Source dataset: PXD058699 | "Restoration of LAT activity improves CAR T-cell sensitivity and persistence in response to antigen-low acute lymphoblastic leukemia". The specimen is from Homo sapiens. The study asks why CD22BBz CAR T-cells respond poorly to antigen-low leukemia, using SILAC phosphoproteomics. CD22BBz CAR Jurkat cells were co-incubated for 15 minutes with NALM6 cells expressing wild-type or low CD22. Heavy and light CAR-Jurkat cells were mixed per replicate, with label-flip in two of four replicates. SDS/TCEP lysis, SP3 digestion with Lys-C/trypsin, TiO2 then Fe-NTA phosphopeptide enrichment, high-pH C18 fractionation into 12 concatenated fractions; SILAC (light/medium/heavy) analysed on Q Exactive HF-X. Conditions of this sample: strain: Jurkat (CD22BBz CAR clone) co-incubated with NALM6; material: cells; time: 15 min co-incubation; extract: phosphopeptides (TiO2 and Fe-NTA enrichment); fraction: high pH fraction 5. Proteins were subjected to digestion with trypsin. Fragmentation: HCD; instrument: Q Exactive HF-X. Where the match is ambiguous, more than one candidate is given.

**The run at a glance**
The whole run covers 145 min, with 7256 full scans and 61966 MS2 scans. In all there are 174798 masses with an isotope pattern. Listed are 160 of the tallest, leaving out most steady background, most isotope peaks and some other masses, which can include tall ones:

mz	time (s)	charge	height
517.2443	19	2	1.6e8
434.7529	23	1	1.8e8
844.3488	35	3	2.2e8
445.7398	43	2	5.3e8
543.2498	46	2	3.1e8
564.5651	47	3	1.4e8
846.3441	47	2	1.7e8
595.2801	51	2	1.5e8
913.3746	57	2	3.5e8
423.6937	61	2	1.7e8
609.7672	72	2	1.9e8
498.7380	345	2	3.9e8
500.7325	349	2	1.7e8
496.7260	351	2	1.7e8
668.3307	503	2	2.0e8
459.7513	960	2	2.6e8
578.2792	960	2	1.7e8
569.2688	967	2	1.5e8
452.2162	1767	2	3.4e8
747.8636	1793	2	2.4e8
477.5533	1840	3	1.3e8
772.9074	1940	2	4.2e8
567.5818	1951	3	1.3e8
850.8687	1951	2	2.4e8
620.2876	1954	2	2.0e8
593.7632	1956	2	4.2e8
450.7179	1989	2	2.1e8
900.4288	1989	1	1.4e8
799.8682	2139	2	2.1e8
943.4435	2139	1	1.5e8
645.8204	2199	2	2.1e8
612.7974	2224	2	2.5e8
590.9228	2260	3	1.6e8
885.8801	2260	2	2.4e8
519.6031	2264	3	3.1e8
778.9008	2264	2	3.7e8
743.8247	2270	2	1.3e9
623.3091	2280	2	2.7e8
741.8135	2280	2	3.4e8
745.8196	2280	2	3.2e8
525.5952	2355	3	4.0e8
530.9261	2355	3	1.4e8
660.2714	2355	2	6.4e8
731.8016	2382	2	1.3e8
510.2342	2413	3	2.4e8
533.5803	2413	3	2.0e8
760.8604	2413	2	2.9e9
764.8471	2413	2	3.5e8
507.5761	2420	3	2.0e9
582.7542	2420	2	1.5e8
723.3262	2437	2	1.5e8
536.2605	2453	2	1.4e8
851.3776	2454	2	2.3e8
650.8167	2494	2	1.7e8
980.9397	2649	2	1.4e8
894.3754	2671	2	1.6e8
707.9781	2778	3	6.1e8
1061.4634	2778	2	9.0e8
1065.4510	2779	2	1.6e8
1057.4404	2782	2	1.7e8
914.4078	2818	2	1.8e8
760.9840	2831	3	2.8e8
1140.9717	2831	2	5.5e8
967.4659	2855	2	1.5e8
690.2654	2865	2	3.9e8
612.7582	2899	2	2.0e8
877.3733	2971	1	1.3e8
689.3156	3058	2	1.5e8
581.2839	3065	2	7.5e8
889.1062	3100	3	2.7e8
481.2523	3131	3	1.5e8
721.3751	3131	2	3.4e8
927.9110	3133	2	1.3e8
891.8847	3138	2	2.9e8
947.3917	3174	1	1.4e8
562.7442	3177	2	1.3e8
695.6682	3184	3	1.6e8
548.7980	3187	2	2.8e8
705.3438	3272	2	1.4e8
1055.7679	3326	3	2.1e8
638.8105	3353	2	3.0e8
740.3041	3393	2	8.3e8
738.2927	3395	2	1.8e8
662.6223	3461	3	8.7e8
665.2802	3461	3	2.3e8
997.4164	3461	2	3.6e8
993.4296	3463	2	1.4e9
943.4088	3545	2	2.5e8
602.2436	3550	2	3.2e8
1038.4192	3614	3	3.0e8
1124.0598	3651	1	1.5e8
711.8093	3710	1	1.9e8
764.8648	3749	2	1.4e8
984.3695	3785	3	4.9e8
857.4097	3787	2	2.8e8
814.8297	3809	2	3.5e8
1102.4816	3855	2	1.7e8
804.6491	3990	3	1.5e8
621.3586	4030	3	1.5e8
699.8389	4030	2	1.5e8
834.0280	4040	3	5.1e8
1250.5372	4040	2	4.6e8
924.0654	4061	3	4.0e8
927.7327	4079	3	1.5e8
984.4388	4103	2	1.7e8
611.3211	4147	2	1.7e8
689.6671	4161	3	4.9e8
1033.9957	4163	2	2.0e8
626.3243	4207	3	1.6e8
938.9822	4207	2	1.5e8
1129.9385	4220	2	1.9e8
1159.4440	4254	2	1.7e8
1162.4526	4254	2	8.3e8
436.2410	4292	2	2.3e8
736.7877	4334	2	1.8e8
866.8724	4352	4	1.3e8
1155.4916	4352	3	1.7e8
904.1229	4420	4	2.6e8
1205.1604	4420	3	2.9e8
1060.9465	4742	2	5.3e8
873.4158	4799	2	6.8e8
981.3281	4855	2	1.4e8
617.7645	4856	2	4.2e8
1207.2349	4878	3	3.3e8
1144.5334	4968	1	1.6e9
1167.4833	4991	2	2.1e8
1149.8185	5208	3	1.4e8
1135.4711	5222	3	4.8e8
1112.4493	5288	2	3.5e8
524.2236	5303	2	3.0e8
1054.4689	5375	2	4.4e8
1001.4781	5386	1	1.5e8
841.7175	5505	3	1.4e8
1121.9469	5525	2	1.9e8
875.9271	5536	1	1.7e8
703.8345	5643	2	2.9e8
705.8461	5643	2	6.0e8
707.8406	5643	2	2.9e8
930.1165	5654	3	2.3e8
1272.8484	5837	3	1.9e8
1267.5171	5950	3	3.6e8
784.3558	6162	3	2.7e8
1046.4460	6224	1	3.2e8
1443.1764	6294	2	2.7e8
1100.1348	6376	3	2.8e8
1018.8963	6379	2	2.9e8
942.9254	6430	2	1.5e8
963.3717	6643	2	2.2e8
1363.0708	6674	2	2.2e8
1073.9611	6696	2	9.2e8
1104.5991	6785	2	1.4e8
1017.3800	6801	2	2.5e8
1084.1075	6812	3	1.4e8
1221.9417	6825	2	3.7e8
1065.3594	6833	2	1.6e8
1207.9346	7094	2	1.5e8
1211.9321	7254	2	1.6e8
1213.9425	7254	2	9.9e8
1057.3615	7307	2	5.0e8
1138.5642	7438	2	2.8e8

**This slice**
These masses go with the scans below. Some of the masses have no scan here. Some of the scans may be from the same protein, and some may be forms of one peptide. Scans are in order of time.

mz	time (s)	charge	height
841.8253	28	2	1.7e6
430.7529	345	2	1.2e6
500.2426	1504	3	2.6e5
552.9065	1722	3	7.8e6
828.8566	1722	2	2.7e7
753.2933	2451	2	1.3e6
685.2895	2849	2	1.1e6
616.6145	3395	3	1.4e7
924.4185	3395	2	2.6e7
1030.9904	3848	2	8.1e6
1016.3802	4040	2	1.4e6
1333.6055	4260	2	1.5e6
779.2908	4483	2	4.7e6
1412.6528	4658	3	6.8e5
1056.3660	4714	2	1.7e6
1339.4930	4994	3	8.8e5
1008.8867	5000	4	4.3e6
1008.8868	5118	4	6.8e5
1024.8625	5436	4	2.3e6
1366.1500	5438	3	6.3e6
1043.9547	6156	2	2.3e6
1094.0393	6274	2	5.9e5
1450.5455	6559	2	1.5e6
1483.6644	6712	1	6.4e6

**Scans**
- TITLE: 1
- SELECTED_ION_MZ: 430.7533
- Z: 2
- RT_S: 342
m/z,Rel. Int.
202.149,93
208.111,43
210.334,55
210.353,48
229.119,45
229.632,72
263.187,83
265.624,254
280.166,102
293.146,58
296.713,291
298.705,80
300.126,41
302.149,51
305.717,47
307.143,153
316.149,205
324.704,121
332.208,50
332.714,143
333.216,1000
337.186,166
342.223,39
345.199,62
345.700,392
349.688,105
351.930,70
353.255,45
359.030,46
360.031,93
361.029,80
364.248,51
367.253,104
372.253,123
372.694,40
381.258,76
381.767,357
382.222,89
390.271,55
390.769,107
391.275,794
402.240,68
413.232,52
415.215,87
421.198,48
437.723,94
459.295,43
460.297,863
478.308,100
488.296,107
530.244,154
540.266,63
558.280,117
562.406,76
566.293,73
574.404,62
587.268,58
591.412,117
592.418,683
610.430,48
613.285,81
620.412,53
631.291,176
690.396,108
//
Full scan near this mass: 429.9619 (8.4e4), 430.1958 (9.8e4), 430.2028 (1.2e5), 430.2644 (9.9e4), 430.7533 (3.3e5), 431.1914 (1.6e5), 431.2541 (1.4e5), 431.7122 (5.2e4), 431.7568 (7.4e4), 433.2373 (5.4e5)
Fragment annotation:
ion	m/z
y4-H3PO4+	460.297
y3+	391.275
y5-H3PO4+	592.418
y5++	345.700
parent-H3PO4++	381.767
y5-H3PO4++	296.713
y5-NH3++	337.186
b4-H3PO4+	372.253
y4+	558.280
y5+	690.396
y6++	402.240
y4-H2O+	540.266
y6-H3PO4++	353.255
internal-K[Label:2H(4)]S[Phospho]	300.126
Peptide: GIK[Label:2H(4)]S[Phospho]PIR[Label:13C(6)] - secure
Source protein: SMC5-SMC6 complex localization factor protein 2 (SLF2, Q8IX21)

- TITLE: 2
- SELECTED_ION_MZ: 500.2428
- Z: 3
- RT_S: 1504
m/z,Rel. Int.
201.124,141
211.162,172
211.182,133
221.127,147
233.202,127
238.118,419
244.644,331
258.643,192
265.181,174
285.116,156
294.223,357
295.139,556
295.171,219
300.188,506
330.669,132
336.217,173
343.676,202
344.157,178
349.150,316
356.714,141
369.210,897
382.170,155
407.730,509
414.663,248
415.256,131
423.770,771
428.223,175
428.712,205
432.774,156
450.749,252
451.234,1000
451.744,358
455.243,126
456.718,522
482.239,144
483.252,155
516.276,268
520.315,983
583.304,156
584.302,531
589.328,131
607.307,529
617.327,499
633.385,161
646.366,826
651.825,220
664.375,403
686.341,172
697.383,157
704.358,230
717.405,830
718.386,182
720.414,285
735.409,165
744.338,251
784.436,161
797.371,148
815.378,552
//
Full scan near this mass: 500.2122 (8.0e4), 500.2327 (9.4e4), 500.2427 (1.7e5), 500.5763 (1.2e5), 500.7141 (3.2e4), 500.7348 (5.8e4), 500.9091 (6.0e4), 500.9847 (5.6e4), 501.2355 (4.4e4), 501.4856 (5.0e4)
Fragment annotation:
ion	m/z
b3-H3PO4+	369.210
y5+	584.302
b2+	300.188
b5-H3PO4+	617.327
b5-H2O++	349.150
y7-CH4SO+	720.414
b4-H3PO4+	516.276
b6-H3PO4+	704.358
b4-H3PO4++	258.643
y2+	265.181
y3+	336.217
y6-CH4SO+	633.385
y6+	697.383
y4+	483.252
Peptide: R[Label:13C(6)]HS[Phospho]FTSLTM[Oxidation]ANK[Label:2H(4)] - favoured; or R[Label:13C(6)]HSFTS[Phospho]LTM[Oxidation]ANK[Label:2H(4)] - outside chance; or R[Label:13C(6)]HSFT[Phospho]SLTM[Oxidation]ANK[Label:2H(4)] - outside chance
Source protein: E3 ubiquitin-protein ligase SH3RF1 (SH3RF1, Q7Z6J0)

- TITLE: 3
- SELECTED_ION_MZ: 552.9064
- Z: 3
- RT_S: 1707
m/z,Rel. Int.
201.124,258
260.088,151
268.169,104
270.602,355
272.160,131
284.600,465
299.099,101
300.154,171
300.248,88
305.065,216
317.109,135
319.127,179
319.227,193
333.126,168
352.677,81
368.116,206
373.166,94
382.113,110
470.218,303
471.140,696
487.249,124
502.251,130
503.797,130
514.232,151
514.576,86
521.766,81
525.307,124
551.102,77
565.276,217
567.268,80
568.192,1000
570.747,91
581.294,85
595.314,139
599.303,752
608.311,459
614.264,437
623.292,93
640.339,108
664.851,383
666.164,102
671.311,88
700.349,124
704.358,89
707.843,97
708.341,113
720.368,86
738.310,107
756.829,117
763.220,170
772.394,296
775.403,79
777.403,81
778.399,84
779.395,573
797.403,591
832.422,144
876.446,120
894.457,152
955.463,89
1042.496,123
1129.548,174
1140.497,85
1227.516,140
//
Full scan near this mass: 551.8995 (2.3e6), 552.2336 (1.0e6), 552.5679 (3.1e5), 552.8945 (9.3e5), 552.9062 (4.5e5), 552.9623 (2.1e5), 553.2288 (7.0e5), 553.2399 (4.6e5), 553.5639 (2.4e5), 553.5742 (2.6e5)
Fragment annotation:
ion	m/z
y11++	614.264
y11-H3PO4++	565.276
y3+	319.227
y11-H3PO4+	1129.548
y11+	1227.516
b4+	317.109
y5-H3PO4+	525.307
y10-H3PO4+	1042.496
y14++	756.829
y14-H3PO4++ 13C	708.341
y6-H3PO4+	640.339
y6+	738.310
b4-H2O+	299.099
y14-H3PO4++	707.843
y5+	623.292
y10++	570.747
y10+	1140.497
y10-H3PO4++	521.766
Peptide: GSGDISSDSIDHS[Phospho]PAK[Label:2H(4)] - secure
Source protein: Histone-lysine N-methyltransferase SUV39H2 (SUV39H2, Q9H5I1)

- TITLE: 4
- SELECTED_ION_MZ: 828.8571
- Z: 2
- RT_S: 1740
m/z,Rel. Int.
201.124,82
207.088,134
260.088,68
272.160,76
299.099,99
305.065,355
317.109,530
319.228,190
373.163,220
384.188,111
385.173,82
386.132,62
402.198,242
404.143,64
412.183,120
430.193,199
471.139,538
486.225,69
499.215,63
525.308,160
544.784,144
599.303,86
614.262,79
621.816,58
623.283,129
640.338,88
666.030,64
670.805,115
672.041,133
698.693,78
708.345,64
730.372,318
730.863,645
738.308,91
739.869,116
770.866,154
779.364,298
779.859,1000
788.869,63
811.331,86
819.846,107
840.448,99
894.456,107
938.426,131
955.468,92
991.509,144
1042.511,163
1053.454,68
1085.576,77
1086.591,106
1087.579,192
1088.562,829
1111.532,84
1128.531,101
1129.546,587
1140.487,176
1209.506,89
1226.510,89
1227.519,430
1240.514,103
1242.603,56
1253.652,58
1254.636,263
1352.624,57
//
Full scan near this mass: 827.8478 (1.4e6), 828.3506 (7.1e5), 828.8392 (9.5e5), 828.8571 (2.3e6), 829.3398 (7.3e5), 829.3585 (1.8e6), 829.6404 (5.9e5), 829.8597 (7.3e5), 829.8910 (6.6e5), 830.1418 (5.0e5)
Same neutral mass as scan 3, in a different charge state. Recurring here: scan 3's b4+, y3+, y5+, y6+, y10+, y11+ and y11++.
Fragment annotation:
ion	m/z
y11-H3PO4+	1129.546
b4+	317.109
y11+	1227.519
internal-HS[Phospho]	305.065
a5+	402.198
b5+	430.193
y3+	319.228
y10+	1140.487
y10-H3PO4+	1042.511
y5-H3PO4+	525.308
y8+	938.426
y5+	623.283
b5-H2O+	412.183
y12++	670.805
parent-H2O++	819.846
b13-H3PO4+	1240.514
y8-H3PO4+	840.448
b4-H2O+	299.099
y6+	738.308
y11-H2O+	1209.506
y6-H3PO4+	640.338
internal-IS	201.124
y11++	614.262
y4+	486.225
y9+	1053.454
internal-SGD	260.088
b6-H2O+	499.215
y12-H3PO4++	621.816
Peptide: GSGDISSDSIDHS[Phospho]PAK[Label:2H(4)] - secure
Source protein: Histone-lysine N-methyltransferase SUV39H2 (SUV39H2, Q9H5I1)

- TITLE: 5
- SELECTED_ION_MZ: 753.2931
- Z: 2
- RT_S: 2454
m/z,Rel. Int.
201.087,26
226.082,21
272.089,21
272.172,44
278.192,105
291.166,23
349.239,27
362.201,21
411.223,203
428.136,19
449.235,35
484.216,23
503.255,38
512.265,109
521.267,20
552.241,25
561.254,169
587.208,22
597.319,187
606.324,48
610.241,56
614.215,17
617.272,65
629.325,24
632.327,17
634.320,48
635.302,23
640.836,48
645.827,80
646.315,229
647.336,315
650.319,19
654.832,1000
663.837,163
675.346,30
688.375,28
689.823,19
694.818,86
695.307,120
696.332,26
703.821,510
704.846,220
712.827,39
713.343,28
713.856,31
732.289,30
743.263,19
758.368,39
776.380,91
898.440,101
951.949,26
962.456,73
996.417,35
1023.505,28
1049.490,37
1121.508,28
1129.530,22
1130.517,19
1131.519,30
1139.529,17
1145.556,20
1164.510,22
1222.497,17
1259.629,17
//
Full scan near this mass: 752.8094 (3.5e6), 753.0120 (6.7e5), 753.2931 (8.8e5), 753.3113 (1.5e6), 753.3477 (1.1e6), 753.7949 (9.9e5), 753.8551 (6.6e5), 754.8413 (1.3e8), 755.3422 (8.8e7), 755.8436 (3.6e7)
Fragment annotation:
ion	m/z
y7+	647.336
y8+	776.380
y9+	962.456
y12-H3PO4++	617.272
y8-H2O+	758.368
y10+	1049.490
y5+	449.235
y7-H2O+	629.325
y3+	291.166
y11+	1164.510
y4+	362.201
Peptide: SSS[Phospho]DSWEPTSAGSK - favoured; or S[Phospho]SSDSWEPTSAGSK - outside chance
Source protein: SMC5-SMC6 complex localization factor protein 2 (SLF2, Q8IX21)

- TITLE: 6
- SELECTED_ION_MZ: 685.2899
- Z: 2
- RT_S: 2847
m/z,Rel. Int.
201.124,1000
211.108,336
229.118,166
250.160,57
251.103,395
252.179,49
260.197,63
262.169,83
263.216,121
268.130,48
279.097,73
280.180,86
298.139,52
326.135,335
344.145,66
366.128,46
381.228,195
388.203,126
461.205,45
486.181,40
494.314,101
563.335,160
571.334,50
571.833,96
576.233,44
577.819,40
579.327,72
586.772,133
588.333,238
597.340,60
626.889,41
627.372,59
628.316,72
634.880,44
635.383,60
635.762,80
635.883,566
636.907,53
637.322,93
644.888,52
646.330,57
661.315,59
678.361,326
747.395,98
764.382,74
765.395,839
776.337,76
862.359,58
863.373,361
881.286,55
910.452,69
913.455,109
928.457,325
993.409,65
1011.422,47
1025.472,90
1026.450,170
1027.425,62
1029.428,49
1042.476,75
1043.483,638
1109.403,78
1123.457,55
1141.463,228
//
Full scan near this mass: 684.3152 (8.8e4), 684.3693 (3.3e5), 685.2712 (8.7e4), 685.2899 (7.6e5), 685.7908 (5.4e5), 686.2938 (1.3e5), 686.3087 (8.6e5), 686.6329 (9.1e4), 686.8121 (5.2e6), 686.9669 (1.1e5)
Fragment annotation:
ion	m/z
a2+	201.124
y7-H3PO4+	765.395
y9-H3PO4+	1043.483
internal-YS	251.103
y7+	863.373
b2-H2O+	211.108
b3-H2O+	326.135
y6-H3PO4+	678.361
y8-H3PO4+	928.457
y9+	1141.463
y3+	381.228
b2+	229.118
y5-H3PO4+	563.335
y4+	494.314
y2+	280.180
y2-H2O+	262.169
y6+	776.337
internal-DY	279.097
b3+	344.145
y5+	661.315
y9-H2O+	1123.457
internal-DYS	366.128
b5-H2O+	576.233
Peptide: EVDYSDS[Phospho]LTEK[Label:2H(4)] - secure
Source protein: SWI/SNF-related matrix-associated actin-dependent regulator of chromatin subfamily A member 4 (SMARCA4, P51532)

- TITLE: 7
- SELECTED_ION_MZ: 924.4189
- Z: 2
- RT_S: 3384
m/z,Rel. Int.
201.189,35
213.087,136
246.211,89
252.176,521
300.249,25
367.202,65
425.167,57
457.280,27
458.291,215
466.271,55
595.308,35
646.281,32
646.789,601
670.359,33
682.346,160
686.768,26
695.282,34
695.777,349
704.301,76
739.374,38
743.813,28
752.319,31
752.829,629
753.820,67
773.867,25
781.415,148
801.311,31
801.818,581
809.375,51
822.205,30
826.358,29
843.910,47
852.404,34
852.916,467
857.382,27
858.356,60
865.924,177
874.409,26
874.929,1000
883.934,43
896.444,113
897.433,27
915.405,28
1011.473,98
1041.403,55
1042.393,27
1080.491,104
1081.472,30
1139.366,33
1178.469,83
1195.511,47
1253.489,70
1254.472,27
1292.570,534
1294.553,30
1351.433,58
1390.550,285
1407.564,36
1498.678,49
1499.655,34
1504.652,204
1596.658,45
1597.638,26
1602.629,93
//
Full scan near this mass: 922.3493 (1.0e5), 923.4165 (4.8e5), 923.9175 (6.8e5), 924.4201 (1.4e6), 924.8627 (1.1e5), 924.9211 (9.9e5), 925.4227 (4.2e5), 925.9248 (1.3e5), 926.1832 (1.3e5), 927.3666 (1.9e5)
Fragment annotation:
ion	m/z
y14-H3PO4++	752.829
y12-H3PO4++	646.789
y14++	801.818
y12-H3PO4+	1292.570
y2+	252.176
y12++	695.777
y12+	1390.550
b4+	458.291
y14-H3PO4+	1504.652
y6+	682.346
y7+	781.415
internal-PD	213.087
y8+	896.444
y10-H3PO4+	1080.491
y9+	1011.473
y14+	1602.629
b2+	246.211
y10+	1178.469
y13-H3PO4++	704.301
y3+	367.202
y15++	858.356
internal-PDPD	425.167
y4+	466.271
y15-H3PO4++	809.375
b14-H3PO4+	1498.678
y11-H3PO4+	1195.511
b14+	1596.658
y5+	595.308
parent-H2O++	915.405
y12-H2O++	686.768
Peptide: K[Label:2H(4)]IPDPDS[Phospho]DDVSEVDAR[Label:13C(6)] - secure
Source protein: SWI/SNF-related matrix-associated actin-dependent regulator of chromatin subfamily A member 4 (SMARCA4, P51532)

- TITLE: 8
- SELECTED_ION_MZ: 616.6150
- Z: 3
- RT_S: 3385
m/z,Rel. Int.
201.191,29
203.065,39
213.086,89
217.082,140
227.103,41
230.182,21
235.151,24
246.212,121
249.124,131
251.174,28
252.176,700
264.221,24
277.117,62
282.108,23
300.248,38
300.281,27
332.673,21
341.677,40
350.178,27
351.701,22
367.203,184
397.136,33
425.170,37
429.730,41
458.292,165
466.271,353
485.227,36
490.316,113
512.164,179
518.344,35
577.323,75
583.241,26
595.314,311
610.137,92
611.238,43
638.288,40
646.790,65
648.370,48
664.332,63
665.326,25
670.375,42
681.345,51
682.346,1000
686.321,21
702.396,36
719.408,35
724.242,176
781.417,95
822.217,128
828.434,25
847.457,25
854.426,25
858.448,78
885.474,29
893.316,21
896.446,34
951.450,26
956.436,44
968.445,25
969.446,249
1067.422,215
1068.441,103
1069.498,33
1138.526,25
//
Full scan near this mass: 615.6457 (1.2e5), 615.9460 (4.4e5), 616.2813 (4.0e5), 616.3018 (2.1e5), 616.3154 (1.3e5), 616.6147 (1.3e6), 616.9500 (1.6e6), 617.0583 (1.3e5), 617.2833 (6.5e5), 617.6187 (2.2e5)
The same neutral mass as scan 7, in a different charge state and at about the same time. The peaks in common include scan 7's b4+, y2+, y3+, y4+, y5+, y6+, y7+ and y8+.
Fragment annotation:
ion	m/z
y6+	682.346
y2+	252.176
y4+	466.271
y5+	595.314
b9-H3PO4+	969.446
b9+	1067.422
y3+	367.203
b4+	458.292
internal-SE	217.082
b2+	246.212
y7+	781.417
internal-PDS[Phospho]DD	610.137
internal-PD	213.086
y12-H3PO4++	646.790
y6-H2O+	664.332
b6+	670.375
y6++	341.677
internal-PDPD	425.170
b9-H3PO4++	485.227
y8+	896.446
y3-NH3+	350.178
y6-NH3+	665.326
b8-H3PO4+	854.426
y2-NH3+	235.151
y6-H2O++	332.673
Peptide: K[Label:2H(4)]IPDPDS[Phospho]DDVSEVDAR[Label:13C(6)] - secure
Source protein: SWI/SNF-related matrix-associated actin-dependent regulator of chromatin subfamily A member 4 (SMARCA4, P51532)

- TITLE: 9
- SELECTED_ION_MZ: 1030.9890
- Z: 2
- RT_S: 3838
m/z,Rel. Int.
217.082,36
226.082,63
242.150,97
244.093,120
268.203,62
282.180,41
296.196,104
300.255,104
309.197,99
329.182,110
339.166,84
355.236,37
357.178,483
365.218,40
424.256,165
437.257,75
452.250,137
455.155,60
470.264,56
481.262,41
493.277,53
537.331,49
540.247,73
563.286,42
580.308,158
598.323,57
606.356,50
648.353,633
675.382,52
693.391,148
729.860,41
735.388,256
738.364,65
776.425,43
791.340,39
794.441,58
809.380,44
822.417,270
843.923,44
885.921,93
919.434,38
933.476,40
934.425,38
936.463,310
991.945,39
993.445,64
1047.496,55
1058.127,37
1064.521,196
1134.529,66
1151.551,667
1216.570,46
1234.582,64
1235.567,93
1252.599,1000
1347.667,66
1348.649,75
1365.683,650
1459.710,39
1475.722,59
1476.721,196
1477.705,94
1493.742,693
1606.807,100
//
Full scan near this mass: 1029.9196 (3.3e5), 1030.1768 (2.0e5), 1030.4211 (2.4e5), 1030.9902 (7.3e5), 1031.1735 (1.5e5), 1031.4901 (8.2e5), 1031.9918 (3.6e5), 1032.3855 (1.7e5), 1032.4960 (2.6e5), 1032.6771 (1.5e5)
Fragment annotation:
ion	m/z
y11+	1252.599
y13+	1493.742
y10+	1151.551
y12+	1365.683
y5+	648.353
b4-H3PO4+	357.178
y8+	936.463
y7+	822.417
y6+	735.388
y9+	1064.521
y13-NH3+	1476.721
b3-H3PO4+	244.093
y2+	309.197
internal-IQ	242.150
y11-NH3+	1235.567
y3+	437.257
y12-NH3+	1348.649
y12-H2O+	1347.667
y10-NH3+	1134.529
y13-H2O++	738.364
y11-H2O+	1234.582
b4+	455.155
y13-H2O+	1475.722
b6-H3PO4+	598.323
b5-H3PO4+	470.264
y9-NH3+	1047.496
b7+	809.380
y8-NH3+	919.434
internal-LIQ	355.236
Peptide: SSS[Phospho]LIQLTSQNSSPNQQR[Label:13C(6)] - favoured; or SS[Phospho]SLIQLTSQNSSPNQQR[Label:13C(6)] - outside chance; or S[Phospho]SSLIQLTSQNSSPNQQR[Label:13C(6)] - outside chance
Source protein: Cleavage and polyadenylation specificity factor subunit 4 (CPSF4, O95639)

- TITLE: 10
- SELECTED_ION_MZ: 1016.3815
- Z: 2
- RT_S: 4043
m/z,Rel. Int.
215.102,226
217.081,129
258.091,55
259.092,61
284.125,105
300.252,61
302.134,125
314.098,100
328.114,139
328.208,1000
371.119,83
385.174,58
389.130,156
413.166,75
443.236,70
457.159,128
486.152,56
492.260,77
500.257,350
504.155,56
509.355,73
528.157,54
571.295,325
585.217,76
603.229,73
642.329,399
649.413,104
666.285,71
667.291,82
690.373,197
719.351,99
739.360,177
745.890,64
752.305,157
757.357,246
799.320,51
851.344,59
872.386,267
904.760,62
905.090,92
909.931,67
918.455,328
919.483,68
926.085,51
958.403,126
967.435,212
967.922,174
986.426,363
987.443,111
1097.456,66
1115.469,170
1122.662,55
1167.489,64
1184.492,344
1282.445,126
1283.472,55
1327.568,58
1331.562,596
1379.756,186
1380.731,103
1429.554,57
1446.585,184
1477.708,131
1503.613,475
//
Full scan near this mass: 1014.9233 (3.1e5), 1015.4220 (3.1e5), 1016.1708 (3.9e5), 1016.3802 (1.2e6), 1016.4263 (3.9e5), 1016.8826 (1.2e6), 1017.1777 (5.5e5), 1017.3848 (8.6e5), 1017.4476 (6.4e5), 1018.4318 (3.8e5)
Fragment annotation:
ion	m/z
y2+	328.208
y12-H3PO4+	1331.562
y14-H3PO4+	1503.613
y6+	642.329
y9+	986.426
y4+	500.257
y11-H3PO4+	1184.492
y5+	571.295
y8+	872.386
y7+	757.357
b2+	215.102
y13-H3PO4+	1446.585
y10+	1115.469
y14-H3PO4++	752.305
internal-DSEG	389.130
internal-SE	217.081
b3+	302.134
b3-H2O+	284.125
b6-H2O+	585.217
b4-H2O+	413.166
b6+	603.229
y12-H3PO4++	666.285
y3+	443.236
y10-H2O+	1097.456
Peptide: VDSEGDFS[Phospho]ENDDAAGDFR[Label:13C(6)] - secure
Source protein: A-kinase anchor protein 8 (AKAP8, O43823)

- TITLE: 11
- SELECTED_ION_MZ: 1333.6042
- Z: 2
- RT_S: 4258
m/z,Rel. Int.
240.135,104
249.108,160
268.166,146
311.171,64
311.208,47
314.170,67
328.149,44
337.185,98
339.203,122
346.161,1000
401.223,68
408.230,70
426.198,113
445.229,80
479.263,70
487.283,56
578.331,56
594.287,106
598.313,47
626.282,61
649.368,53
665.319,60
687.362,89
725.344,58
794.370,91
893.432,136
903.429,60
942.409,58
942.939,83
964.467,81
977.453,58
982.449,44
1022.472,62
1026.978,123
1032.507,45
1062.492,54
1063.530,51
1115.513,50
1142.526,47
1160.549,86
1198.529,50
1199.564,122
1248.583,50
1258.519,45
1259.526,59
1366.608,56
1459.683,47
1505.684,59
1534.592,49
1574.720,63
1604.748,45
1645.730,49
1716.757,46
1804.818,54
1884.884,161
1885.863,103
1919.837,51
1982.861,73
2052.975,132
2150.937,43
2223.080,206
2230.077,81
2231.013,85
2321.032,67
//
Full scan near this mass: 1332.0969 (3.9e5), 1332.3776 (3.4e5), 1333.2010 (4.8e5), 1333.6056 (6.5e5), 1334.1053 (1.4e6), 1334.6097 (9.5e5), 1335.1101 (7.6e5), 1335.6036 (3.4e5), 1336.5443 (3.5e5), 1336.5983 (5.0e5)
Fragment annotation:
ion	m/z
y3+	346.161
b23-H3PO4+	2223.080
y2+	249.108
b3+	268.166
b21-H3PO4+	2052.975
b21-H3PO4++	1026.978
b4+	339.203
y24-H3PO4++	1199.564
internal-PAAAD	426.198
internal-APA	240.135
internal-APAP	337.185
b24-H3PO4++	1160.549
b11+	964.467
y4+	445.229
internal-PAPAAA	479.263
b23+	2321.032
internal-APAA	311.171
y14-H3PO4+	1505.684
b7+	578.331
b22-H3PO4++	1062.492
y17-H3PO4+	1804.818
b8+	649.368
b12+	1063.530
y18-H3PO4+	1919.837
y22-H3PO4++	1115.513
y12-H3PO4+	1248.583
a4+	311.208
y10-H3PO4+	1032.507
y15-H3PO4+	1604.748
y3-H2O+	328.149
b21+	2150.937
Peptide: VAPAPAAADAEVEQTDAES[Phospho]K[Label:2H(4)]DAVPTE - probable
Source protein: A-kinase anchor protein 8 (AKAP8, O43823)

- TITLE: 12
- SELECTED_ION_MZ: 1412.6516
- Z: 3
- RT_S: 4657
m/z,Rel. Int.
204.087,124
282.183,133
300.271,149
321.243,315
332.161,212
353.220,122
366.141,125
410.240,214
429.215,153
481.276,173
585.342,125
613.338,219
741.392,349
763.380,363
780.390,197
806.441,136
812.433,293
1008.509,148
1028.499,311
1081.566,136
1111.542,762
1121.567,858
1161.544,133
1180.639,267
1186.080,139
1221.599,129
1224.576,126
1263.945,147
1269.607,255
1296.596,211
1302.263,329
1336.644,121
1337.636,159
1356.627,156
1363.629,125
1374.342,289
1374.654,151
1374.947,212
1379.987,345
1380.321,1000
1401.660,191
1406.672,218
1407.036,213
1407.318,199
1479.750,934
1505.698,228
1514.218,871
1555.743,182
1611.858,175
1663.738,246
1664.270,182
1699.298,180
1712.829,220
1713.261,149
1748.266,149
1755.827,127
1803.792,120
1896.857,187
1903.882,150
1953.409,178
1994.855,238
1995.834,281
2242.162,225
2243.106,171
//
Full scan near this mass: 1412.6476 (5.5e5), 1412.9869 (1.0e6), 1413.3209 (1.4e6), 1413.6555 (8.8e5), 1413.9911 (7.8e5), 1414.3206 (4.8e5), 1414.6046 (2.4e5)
Fragment annotation:
ion	m/z
parent-H3PO4+++ 13C	1380.321
y14+	1479.750
y28++	1514.218
y21++	1121.567
b11-H3PO4+	1111.542
b7+	741.392
parent-H3PO4+++	1379.987
y36+++	1302.263
y3+	321.243
b10+	1028.499
b8+	812.433
y11+	1180.639
b18+	1994.855
y28-NH3++	1505.698
b6+	613.338
parent-H2O+++	1406.672
internal-PALQ	410.240
b3+	332.161
b18-H3PO4+	1896.857
y29-H3PO4++	1555.743
y32-H3PO4++	1699.298
y15+	1611.858
internal-PALQA	481.276
b13-H3PO4+	1337.636
y37+++	1356.627
b4+	429.215
y36-H3PO4++	1903.882
y32++	1748.266
y19++	1008.509
y22++	1186.080
y10+	1081.566
y15++	806.441
internal-PAL	282.183
y23++	1221.599
a6+	585.342
y25++	1336.644
y33-NH3++	1803.792
Peptide: APYPALQASET[Phospho]PEETEAEPESTSEK[Label:2H(4)]PSDVNTEETSVAVK[Label:2H(4)] - favoured; or APYPALQAS[Phospho]ETPEETEAEPESTSEK[Label:2H(4)]PSDVNTEETSVAVK[Label:2H(4)] - outside chance
Source protein: Triacylglycerol hydrolase DDHD2 (DDHD2, O94830)

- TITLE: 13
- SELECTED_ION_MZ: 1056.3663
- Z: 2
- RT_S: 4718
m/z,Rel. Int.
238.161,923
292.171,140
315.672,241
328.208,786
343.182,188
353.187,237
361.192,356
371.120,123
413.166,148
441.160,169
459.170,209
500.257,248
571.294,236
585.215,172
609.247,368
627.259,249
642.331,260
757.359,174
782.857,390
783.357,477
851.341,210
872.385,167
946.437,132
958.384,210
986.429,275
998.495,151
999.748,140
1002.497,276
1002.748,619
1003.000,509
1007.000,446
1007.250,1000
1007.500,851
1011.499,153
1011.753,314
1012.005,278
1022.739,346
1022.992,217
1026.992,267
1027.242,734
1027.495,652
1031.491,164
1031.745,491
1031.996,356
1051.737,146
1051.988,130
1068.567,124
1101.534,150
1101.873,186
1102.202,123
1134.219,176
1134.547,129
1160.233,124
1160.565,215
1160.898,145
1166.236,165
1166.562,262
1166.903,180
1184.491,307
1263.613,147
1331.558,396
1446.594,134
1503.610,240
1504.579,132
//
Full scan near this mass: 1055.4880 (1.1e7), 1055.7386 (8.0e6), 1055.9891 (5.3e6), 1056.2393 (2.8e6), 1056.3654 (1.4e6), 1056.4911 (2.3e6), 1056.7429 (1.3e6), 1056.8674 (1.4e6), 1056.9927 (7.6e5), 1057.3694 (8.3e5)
Compared with scan 10, the neutral mass is about 79.97 Da heavier. Shared peaks include that scan's y2+, y4+, y5+, y6+, y7+, y8+ and y9+.
Fragment annotation:
ion	m/z
y2+	328.208
y12-H3PO4+	1331.558
y11-H3PO4+	1184.491
y9+	986.429
y6+	642.331
y4+	500.257
y14-H3PO4+	1503.610
y5+	571.294
y7+	757.359
b6-H3PO4+	585.215
y8+	872.385
b4-H3PO4+	413.166
y13-H3PO4+	1446.594
Peptide: VDS[Phospho]EGDFS[Phospho]ENDDAAGDFR[Label:13C(6)] - secure
Source protein: A-kinase anchor protein 8 (AKAP8, O43823)

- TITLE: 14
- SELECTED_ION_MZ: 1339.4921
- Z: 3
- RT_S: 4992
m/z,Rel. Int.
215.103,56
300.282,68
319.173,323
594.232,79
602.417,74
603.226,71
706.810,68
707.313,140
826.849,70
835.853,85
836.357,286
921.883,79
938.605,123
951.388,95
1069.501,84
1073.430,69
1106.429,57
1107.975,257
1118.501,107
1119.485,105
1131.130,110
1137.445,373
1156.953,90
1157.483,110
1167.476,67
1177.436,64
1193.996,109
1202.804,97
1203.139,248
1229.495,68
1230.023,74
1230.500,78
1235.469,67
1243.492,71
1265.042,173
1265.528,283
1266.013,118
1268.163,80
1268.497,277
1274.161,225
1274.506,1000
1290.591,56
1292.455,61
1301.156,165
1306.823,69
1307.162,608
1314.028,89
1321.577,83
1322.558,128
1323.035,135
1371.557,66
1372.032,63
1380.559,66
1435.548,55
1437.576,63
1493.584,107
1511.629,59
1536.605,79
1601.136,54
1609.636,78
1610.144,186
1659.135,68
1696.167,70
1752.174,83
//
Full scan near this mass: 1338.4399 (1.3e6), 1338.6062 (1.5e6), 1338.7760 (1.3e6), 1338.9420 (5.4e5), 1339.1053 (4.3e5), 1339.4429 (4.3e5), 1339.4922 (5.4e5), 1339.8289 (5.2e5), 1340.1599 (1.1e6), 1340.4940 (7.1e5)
Fragment annotation:
ion	m/z
y10+	1137.445
y3+	319.173
y7+	836.357
y11+	1265.528
y19-H3PO4++	1107.975
y23-H3PO4++	1265.042
y6+	707.313
y24-H3PO4++	1322.558
y21-H3PO4++	1193.996
y8+	951.388
y19++	1156.953
y23++	1314.028
y14++	835.853
y16++	921.883
y5+	594.232
b6+	603.226
y14-H2O++	826.849
parent-H3PO4+++	1306.823
y12++	706.810
y24++	1371.557
b11-H3PO4+	1177.436
b12-H3PO4+	1292.455
b2+	215.103
Peptide: VDSEGDFS[Phospho]ENDDAAGDFRS[Phospho]GDEEFKGEDELC[Carbamidomethyl]DSGR - probable; or VDS[Phospho]EGDFSENDDAAGDFRS[Phospho]GDEEFKGEDELC[Carbamidomethyl]DSGR - outside chance
Source protein: A-kinase anchor protein 8 (AKAP8, O43823)

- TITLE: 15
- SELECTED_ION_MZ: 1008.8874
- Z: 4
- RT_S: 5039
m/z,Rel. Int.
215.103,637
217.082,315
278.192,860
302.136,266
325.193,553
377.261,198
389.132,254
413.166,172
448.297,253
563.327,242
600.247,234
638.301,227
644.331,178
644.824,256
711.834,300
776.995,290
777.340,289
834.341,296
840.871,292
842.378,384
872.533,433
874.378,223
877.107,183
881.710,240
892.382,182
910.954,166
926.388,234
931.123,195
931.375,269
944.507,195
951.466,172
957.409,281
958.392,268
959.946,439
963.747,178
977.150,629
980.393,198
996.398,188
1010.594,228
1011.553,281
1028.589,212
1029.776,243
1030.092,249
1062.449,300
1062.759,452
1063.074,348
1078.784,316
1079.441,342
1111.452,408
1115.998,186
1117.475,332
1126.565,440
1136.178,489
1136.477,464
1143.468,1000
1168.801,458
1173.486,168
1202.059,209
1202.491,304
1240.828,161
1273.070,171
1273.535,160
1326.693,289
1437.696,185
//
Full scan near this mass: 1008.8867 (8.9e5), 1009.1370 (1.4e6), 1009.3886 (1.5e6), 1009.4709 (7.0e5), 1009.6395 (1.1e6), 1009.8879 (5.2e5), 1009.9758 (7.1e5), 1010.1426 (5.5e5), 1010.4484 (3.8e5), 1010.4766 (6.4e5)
Fragment annotation:
ion	m/z
y10+	1143.468
b2+	215.103
y3+	325.193
y7+	842.378
y12++	711.834
y21+++	834.341
y14++	840.871
y19+++	776.995
y8+	957.409
y25+++	958.392
b3+	302.136
internal-DSEG	389.132
y23+++	881.710
y5+	600.247
y11++	638.301
y26+++	996.398
y19-H3PO4++	1115.998
b4-H2O+	413.166
y23-H3PO4++	1273.070
Peptide: VDSEGDFS[Phospho]ENDDAAGDFR[Label:13C(6)]S[Phospho]GDEEFK[Label:2H(4)]GEDELC[Carbamidomethyl]DSGR[Label:13C(6)] - favoured; or VDS[Phospho]EGDFSENDDAAGDFR[Label:13C(6)]S[Phospho]GDEEFK[Label:2H(4)]GEDELC[Carbamidomethyl]DSGR[Label:13C(6)] - outside chance
Source protein: A-kinase anchor protein 8 (AKAP8, O43823)

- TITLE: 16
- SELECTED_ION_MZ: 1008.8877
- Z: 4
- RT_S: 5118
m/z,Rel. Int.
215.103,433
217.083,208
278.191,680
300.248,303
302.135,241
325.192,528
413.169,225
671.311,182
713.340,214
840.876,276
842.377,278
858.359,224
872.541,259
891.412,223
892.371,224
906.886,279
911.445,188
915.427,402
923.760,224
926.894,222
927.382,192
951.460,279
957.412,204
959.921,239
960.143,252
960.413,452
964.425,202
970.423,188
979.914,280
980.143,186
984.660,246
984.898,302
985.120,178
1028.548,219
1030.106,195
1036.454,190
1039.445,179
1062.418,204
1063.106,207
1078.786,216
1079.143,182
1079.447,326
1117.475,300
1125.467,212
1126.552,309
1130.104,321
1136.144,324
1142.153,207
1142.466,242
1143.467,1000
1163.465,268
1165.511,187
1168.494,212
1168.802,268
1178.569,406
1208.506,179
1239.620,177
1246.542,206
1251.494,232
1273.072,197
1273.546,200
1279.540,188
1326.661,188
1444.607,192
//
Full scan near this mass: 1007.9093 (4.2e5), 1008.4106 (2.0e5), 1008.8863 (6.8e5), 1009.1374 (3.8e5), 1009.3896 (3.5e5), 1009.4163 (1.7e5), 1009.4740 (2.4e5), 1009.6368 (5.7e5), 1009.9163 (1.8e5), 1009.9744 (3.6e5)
Fragment annotation:
ion	m/z
y10+	1143.467
y3+	325.192
b2+	215.103
y7+	842.377
y14++	840.876
b3+	302.135
b4-H2O+	413.169
y16++	926.894
y6+	713.340
y10-H2O+	1125.467
y8+	957.412
y23-H3PO4++	1273.072
Peptide: VDSEGDFS[Phospho]ENDDAAGDFR[Label:13C(6)]S[Phospho]GDEEFK[Label:2H(4)]GEDELC[Carbamidomethyl]DSGR[Label:13C(6)] - favoured; or VDS[Phospho]EGDFS[Phospho]ENDDAAGDFR[Label:13C(6)]SGDEEFK[Label:2H(4)]GEDELC[Carbamidomethyl]DSGR[Label:13C(6)] - outside chance; or VDS[Phospho]EGDFSENDDAAGDFR[Label:13C(6)]S[Phospho]GDEEFK[Label:2H(4)]GEDELC[Carbamidomethyl]DSGR[Label:13C(6)] - outside chance
Source protein: A-kinase anchor protein 8 (AKAP8, O43823)

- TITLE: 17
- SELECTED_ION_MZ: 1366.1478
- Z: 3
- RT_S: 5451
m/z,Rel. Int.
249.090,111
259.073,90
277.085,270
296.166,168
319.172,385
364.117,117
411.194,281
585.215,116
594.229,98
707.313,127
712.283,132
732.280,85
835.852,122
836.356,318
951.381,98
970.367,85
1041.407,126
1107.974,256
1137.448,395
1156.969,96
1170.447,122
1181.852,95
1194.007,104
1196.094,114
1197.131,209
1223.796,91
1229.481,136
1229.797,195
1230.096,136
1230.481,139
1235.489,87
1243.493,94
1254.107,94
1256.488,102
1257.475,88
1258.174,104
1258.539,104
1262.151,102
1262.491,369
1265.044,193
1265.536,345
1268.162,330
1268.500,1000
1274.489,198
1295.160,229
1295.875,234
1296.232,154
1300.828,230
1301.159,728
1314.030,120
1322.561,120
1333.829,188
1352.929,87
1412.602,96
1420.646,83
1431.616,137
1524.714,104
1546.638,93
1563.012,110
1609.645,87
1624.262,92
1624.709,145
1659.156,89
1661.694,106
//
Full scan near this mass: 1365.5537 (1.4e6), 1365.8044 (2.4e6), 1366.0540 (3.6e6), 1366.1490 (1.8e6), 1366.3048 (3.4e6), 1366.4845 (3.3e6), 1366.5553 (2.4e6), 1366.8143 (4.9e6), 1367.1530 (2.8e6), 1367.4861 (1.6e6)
Compared with scan 14, the neutral mass is about 79.97 Da heavier. Recurring here: that scan's y6+, y7+, y8+, y10+, y11+, y14++, y19++ and y23++.
Fragment annotation:
ion	m/z
y10+	1137.448
y3+	319.172
y11+	1265.536
y7+	836.356
y19-H3PO4++	1107.974
y6+	707.313
y14++	835.852
y23++	1314.030
b6-H3PO4+	585.215
y5+	594.229
y8+	951.381
y19++	1156.969
y12+	1412.602
b7-H3PO4+	732.280
Peptide: VDS[Phospho]EGDFS[Phospho]ENDDAAGDFRS[Phospho]GDEEFKGEDELC[Carbamidomethyl]DSGR - favoured
Source protein: A-kinase anchor protein 8 (AKAP8, O43823), if the peptide is right

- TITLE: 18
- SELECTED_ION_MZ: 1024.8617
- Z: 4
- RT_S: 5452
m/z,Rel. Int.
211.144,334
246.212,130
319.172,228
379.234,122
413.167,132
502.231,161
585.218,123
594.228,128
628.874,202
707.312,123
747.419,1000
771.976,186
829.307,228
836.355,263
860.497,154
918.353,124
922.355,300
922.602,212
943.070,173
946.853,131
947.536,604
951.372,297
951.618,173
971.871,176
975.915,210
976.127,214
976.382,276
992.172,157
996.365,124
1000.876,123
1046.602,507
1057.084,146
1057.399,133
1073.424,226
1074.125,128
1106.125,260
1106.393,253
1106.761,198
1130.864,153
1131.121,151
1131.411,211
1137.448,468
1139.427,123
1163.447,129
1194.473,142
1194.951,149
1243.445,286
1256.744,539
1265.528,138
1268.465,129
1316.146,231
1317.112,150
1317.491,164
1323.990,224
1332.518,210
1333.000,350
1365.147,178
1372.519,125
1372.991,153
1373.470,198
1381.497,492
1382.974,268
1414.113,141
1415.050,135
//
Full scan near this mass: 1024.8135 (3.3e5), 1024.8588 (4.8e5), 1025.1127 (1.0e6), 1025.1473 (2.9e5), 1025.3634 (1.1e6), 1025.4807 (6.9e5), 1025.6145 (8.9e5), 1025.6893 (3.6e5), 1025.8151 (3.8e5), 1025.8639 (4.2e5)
Compared with scan 14, the neutral mass is about 79.96 Da heavier. Shared peaks include scan 14's y3+, y5+, y6+, y7+, y8+, y10+ and y11+.
Fragment annotation:
ion	m/z
y10+	1137.448
y8+	951.372
y7+	836.355
y3+	319.172
y11+	1265.528
b4-H3PO4+	413.167
y5+	594.228
y17-H2O++	996.365
y6+	707.312
b6-H3PO4+	585.218
Peptide: VDS[Phospho]EGDFS[Phospho]ENDDAAGDFRS[Phospho]GDEEFKGEDELC[Carbamidomethyl]DSGR - favoured
Source protein: A-kinase anchor protein 8 (AKAP8, O43823), if the peptide is right

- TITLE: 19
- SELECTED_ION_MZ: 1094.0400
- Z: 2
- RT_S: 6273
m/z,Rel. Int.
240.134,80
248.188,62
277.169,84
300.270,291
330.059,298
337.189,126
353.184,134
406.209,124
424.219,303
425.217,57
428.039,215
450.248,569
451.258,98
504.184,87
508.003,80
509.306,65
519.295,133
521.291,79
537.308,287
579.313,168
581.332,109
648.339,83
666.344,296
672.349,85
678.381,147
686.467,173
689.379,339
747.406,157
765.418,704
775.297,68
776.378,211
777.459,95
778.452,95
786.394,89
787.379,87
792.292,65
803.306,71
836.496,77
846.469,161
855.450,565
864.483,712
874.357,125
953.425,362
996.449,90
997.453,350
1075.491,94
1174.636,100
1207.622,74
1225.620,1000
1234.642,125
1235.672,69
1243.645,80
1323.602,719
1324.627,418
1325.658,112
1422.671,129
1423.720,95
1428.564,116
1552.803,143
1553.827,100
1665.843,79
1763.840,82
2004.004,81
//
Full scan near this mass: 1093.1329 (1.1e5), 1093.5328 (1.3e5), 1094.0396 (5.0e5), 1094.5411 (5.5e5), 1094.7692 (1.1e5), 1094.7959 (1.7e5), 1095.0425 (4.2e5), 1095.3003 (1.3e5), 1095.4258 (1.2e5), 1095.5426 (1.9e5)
Fragment annotation:
ion	m/z
y12-H3PO4+	1225.620
y12+	1323.602
b9+	864.483
b8+	765.418
y4+	450.248
y9-H3PO4+	855.450
y9+	953.425
y7+	689.379
b5+	424.219
b7+	666.344
b6+	537.308
internal-PPAALE	579.313
b9-H2O+	846.469
b8-H2O+	747.406
y15-H3PO4+	1552.803
b4+	353.184
b6-H2O+	519.295
y13+	1422.671
internal-PPAA	337.189
b12+	1234.642
b5-H2O+	406.209
internal-PAALEV	581.332
internal-PS[Phospho]PAA	504.184
y7-NH3+	672.349
b7-H2O+	648.339
y16+	1763.840
internal-PAA	240.134
y5+	521.291
a6+	509.306
Peptide: SPPAALEVVPC[Carbamidomethyl]IPS[Phospho]PAAPSDK[Label:2H(4)] - secure
Source protein: SMC5-SMC6 complex localization factor protein 2 (SLF2, Q8IX21)

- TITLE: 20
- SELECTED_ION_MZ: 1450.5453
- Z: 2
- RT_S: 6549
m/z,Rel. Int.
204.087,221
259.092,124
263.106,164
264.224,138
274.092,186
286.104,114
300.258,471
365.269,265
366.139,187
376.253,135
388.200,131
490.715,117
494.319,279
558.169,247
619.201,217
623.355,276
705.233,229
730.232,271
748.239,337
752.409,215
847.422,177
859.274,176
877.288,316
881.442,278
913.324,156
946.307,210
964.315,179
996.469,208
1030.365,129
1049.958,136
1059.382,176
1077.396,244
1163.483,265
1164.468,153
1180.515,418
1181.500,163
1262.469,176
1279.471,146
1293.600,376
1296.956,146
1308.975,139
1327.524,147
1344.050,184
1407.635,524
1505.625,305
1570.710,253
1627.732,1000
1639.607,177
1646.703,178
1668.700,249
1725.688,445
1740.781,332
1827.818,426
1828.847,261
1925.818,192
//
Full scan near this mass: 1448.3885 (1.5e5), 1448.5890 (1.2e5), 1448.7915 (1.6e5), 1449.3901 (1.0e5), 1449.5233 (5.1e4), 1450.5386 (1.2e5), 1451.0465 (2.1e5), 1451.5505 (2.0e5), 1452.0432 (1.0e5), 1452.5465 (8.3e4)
Fragment annotation:
ion	m/z
y14-H3PO4+	1627.732
y12-H3PO4+	1407.635
y14+	1725.688
y16-H3PO4+	1827.818
y10-H3PO4+	1180.515
y11-H3PO4+	1293.600
b7-H3PO4+	748.239
y15-H3PO4+	1740.781
b8-H3PO4+	877.288
y12+	1505.625
y4+	494.319
y7+	881.442
y5+	623.355
y3+	365.269
y9+	1163.483
y13-H3PO4+	1570.710
y13+	1668.700
b10-H3PO4+	1077.396
b6-H3PO4+	619.201
y6+	752.409
y8+	996.469
y16+	1925.818
b9-H3PO4+	964.315
b15-H3PO4+	1639.607
y2+	264.224
internal-EE	259.092
Peptide: GDFDS[Phospho]DEESLGYNLDS[Phospho]DEEEETLK[Label:2H(4)] - secure
Source protein: SMC5-SMC6 complex localization factor protein 2 (SLF2, Q8IX21)

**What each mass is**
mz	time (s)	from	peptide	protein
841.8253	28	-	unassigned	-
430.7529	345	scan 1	GIK[Label:2H(4)]S[Phospho]PIR[Label:13C(6)]	SLF2
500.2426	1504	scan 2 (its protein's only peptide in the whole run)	R[Label:13C(6)]HS[Phospho]FTSLTM[Oxidation]ANK[Label:2H(4)] (site uncertain)	SH3RF1 (rests on one peptide)
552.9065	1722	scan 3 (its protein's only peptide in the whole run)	GSGDISSDSIDHS[Phospho]PAK[Label:2H(4)]	SUV39H2 (rests on one peptide)
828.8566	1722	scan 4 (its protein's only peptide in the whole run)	GSGDISSDSIDHS[Phospho]PAK[Label:2H(4)]	SUV39H2 (rests on one peptide)
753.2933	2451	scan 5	SSS[Phospho]DSWEPTSAGSK (site uncertain)	SLF2
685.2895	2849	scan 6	EVDYSDS[Phospho]LTEK[Label:2H(4)]	SMARCA4
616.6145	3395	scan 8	K[Label:2H(4)]IPDPDS[Phospho]DDVSEVDAR[Label:13C(6)]	SMARCA4
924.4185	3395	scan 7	K[Label:2H(4)]IPDPDS[Phospho]DDVSEVDAR[Label:13C(6)]	SMARCA4
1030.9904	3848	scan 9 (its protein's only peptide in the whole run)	SSS[Phospho]LIQLTSQNSSPNQQR[Label:13C(6)] (site uncertain)	CPSF4 (rests on one peptide)
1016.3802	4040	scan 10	VDSEGDFS[Phospho]ENDDAAGDFR[Label:13C(6)]	AKAP8
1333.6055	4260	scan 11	VAPAPAAADAEVEQTDAES[Phospho]K[Label:2H(4)]DAVPTE	AKAP8
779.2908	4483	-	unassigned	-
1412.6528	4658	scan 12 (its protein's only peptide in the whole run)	APYPALQASET[Phospho]PEETEAEPESTSEK[Label:2H(4)]PSDVNTEETSVAVK[Label:2H(4)] (site uncertain)	DDHD2 (rests on one peptide)
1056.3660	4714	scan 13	VDS[Phospho]EGDFS[Phospho]ENDDAAGDFR[Label:13C(6)]	AKAP8
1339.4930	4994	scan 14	VDSEGDFS[Phospho]ENDDAAGDFRS[Phospho]GDEEFKGEDELC[Carbamidomethyl]DSGR (site uncertain)	AKAP8
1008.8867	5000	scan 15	VDSEGDFS[Phospho]ENDDAAGDFR[Label:13C(6)]S[Phospho]GDEEFK[Label:2H(4)]GEDELC[Carbamidomethyl]DSGR[Label:13C(6)] (site uncertain)	AKAP8
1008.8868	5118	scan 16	VDSEGDFS[Phospho]ENDDAAGDFR[Label:13C(6)]S[Phospho]GDEEFK[Label:2H(4)]GEDELC[Carbamidomethyl]DSGR[Label:13C(6)] (site uncertain)	AKAP8
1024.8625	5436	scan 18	VDS[Phospho]EGDFS[Phospho]ENDDAAGDFRS[Phospho]GDEEFKGEDELC[Carbamidomethyl]DSGR (uncertain)	AKAP8, if the peptide is right
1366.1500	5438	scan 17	VDS[Phospho]EGDFS[Phospho]ENDDAAGDFRS[Phospho]GDEEFKGEDELC[Carbamidomethyl]DSGR (uncertain)	AKAP8, if the peptide is right
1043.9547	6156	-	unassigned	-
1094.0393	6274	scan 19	SPPAALEVVPC[Carbamidomethyl]IPS[Phospho]PAAPSDK[Label:2H(4)]	SLF2
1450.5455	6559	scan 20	GDFDS[Phospho]DEESLGYNLDS[Phospho]DEEEETLK[Label:2H(4)]	SLF2
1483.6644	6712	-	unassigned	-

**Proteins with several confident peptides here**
- Scans 1, 5, 19 and 20: 4 peptides of SMC5-SMC6 complex localization factor protein 2 (SLF2, Q8IX21). These scans cover residues 315-328, 555-575, 599-622 and 698-704 of its 1173 residues.
- Scans 6, 7 and 8: 2 peptides of SWI/SNF-related matrix-associated actin-dependent regulator of chromatin subfamily A member 4 (SMARCA4, P51532). These scans cover residues 689-704 and 1376-1386 of its 1647 residues.
- Scans 10, 11, 13, 14, 15 and 16: 3 peptides of A-kinase anchor protein 8 (AKAP8, O43823). These scans cover residues 321-355 and 667-692 of its 692 residues. Scans 17 and 18 may belong here too.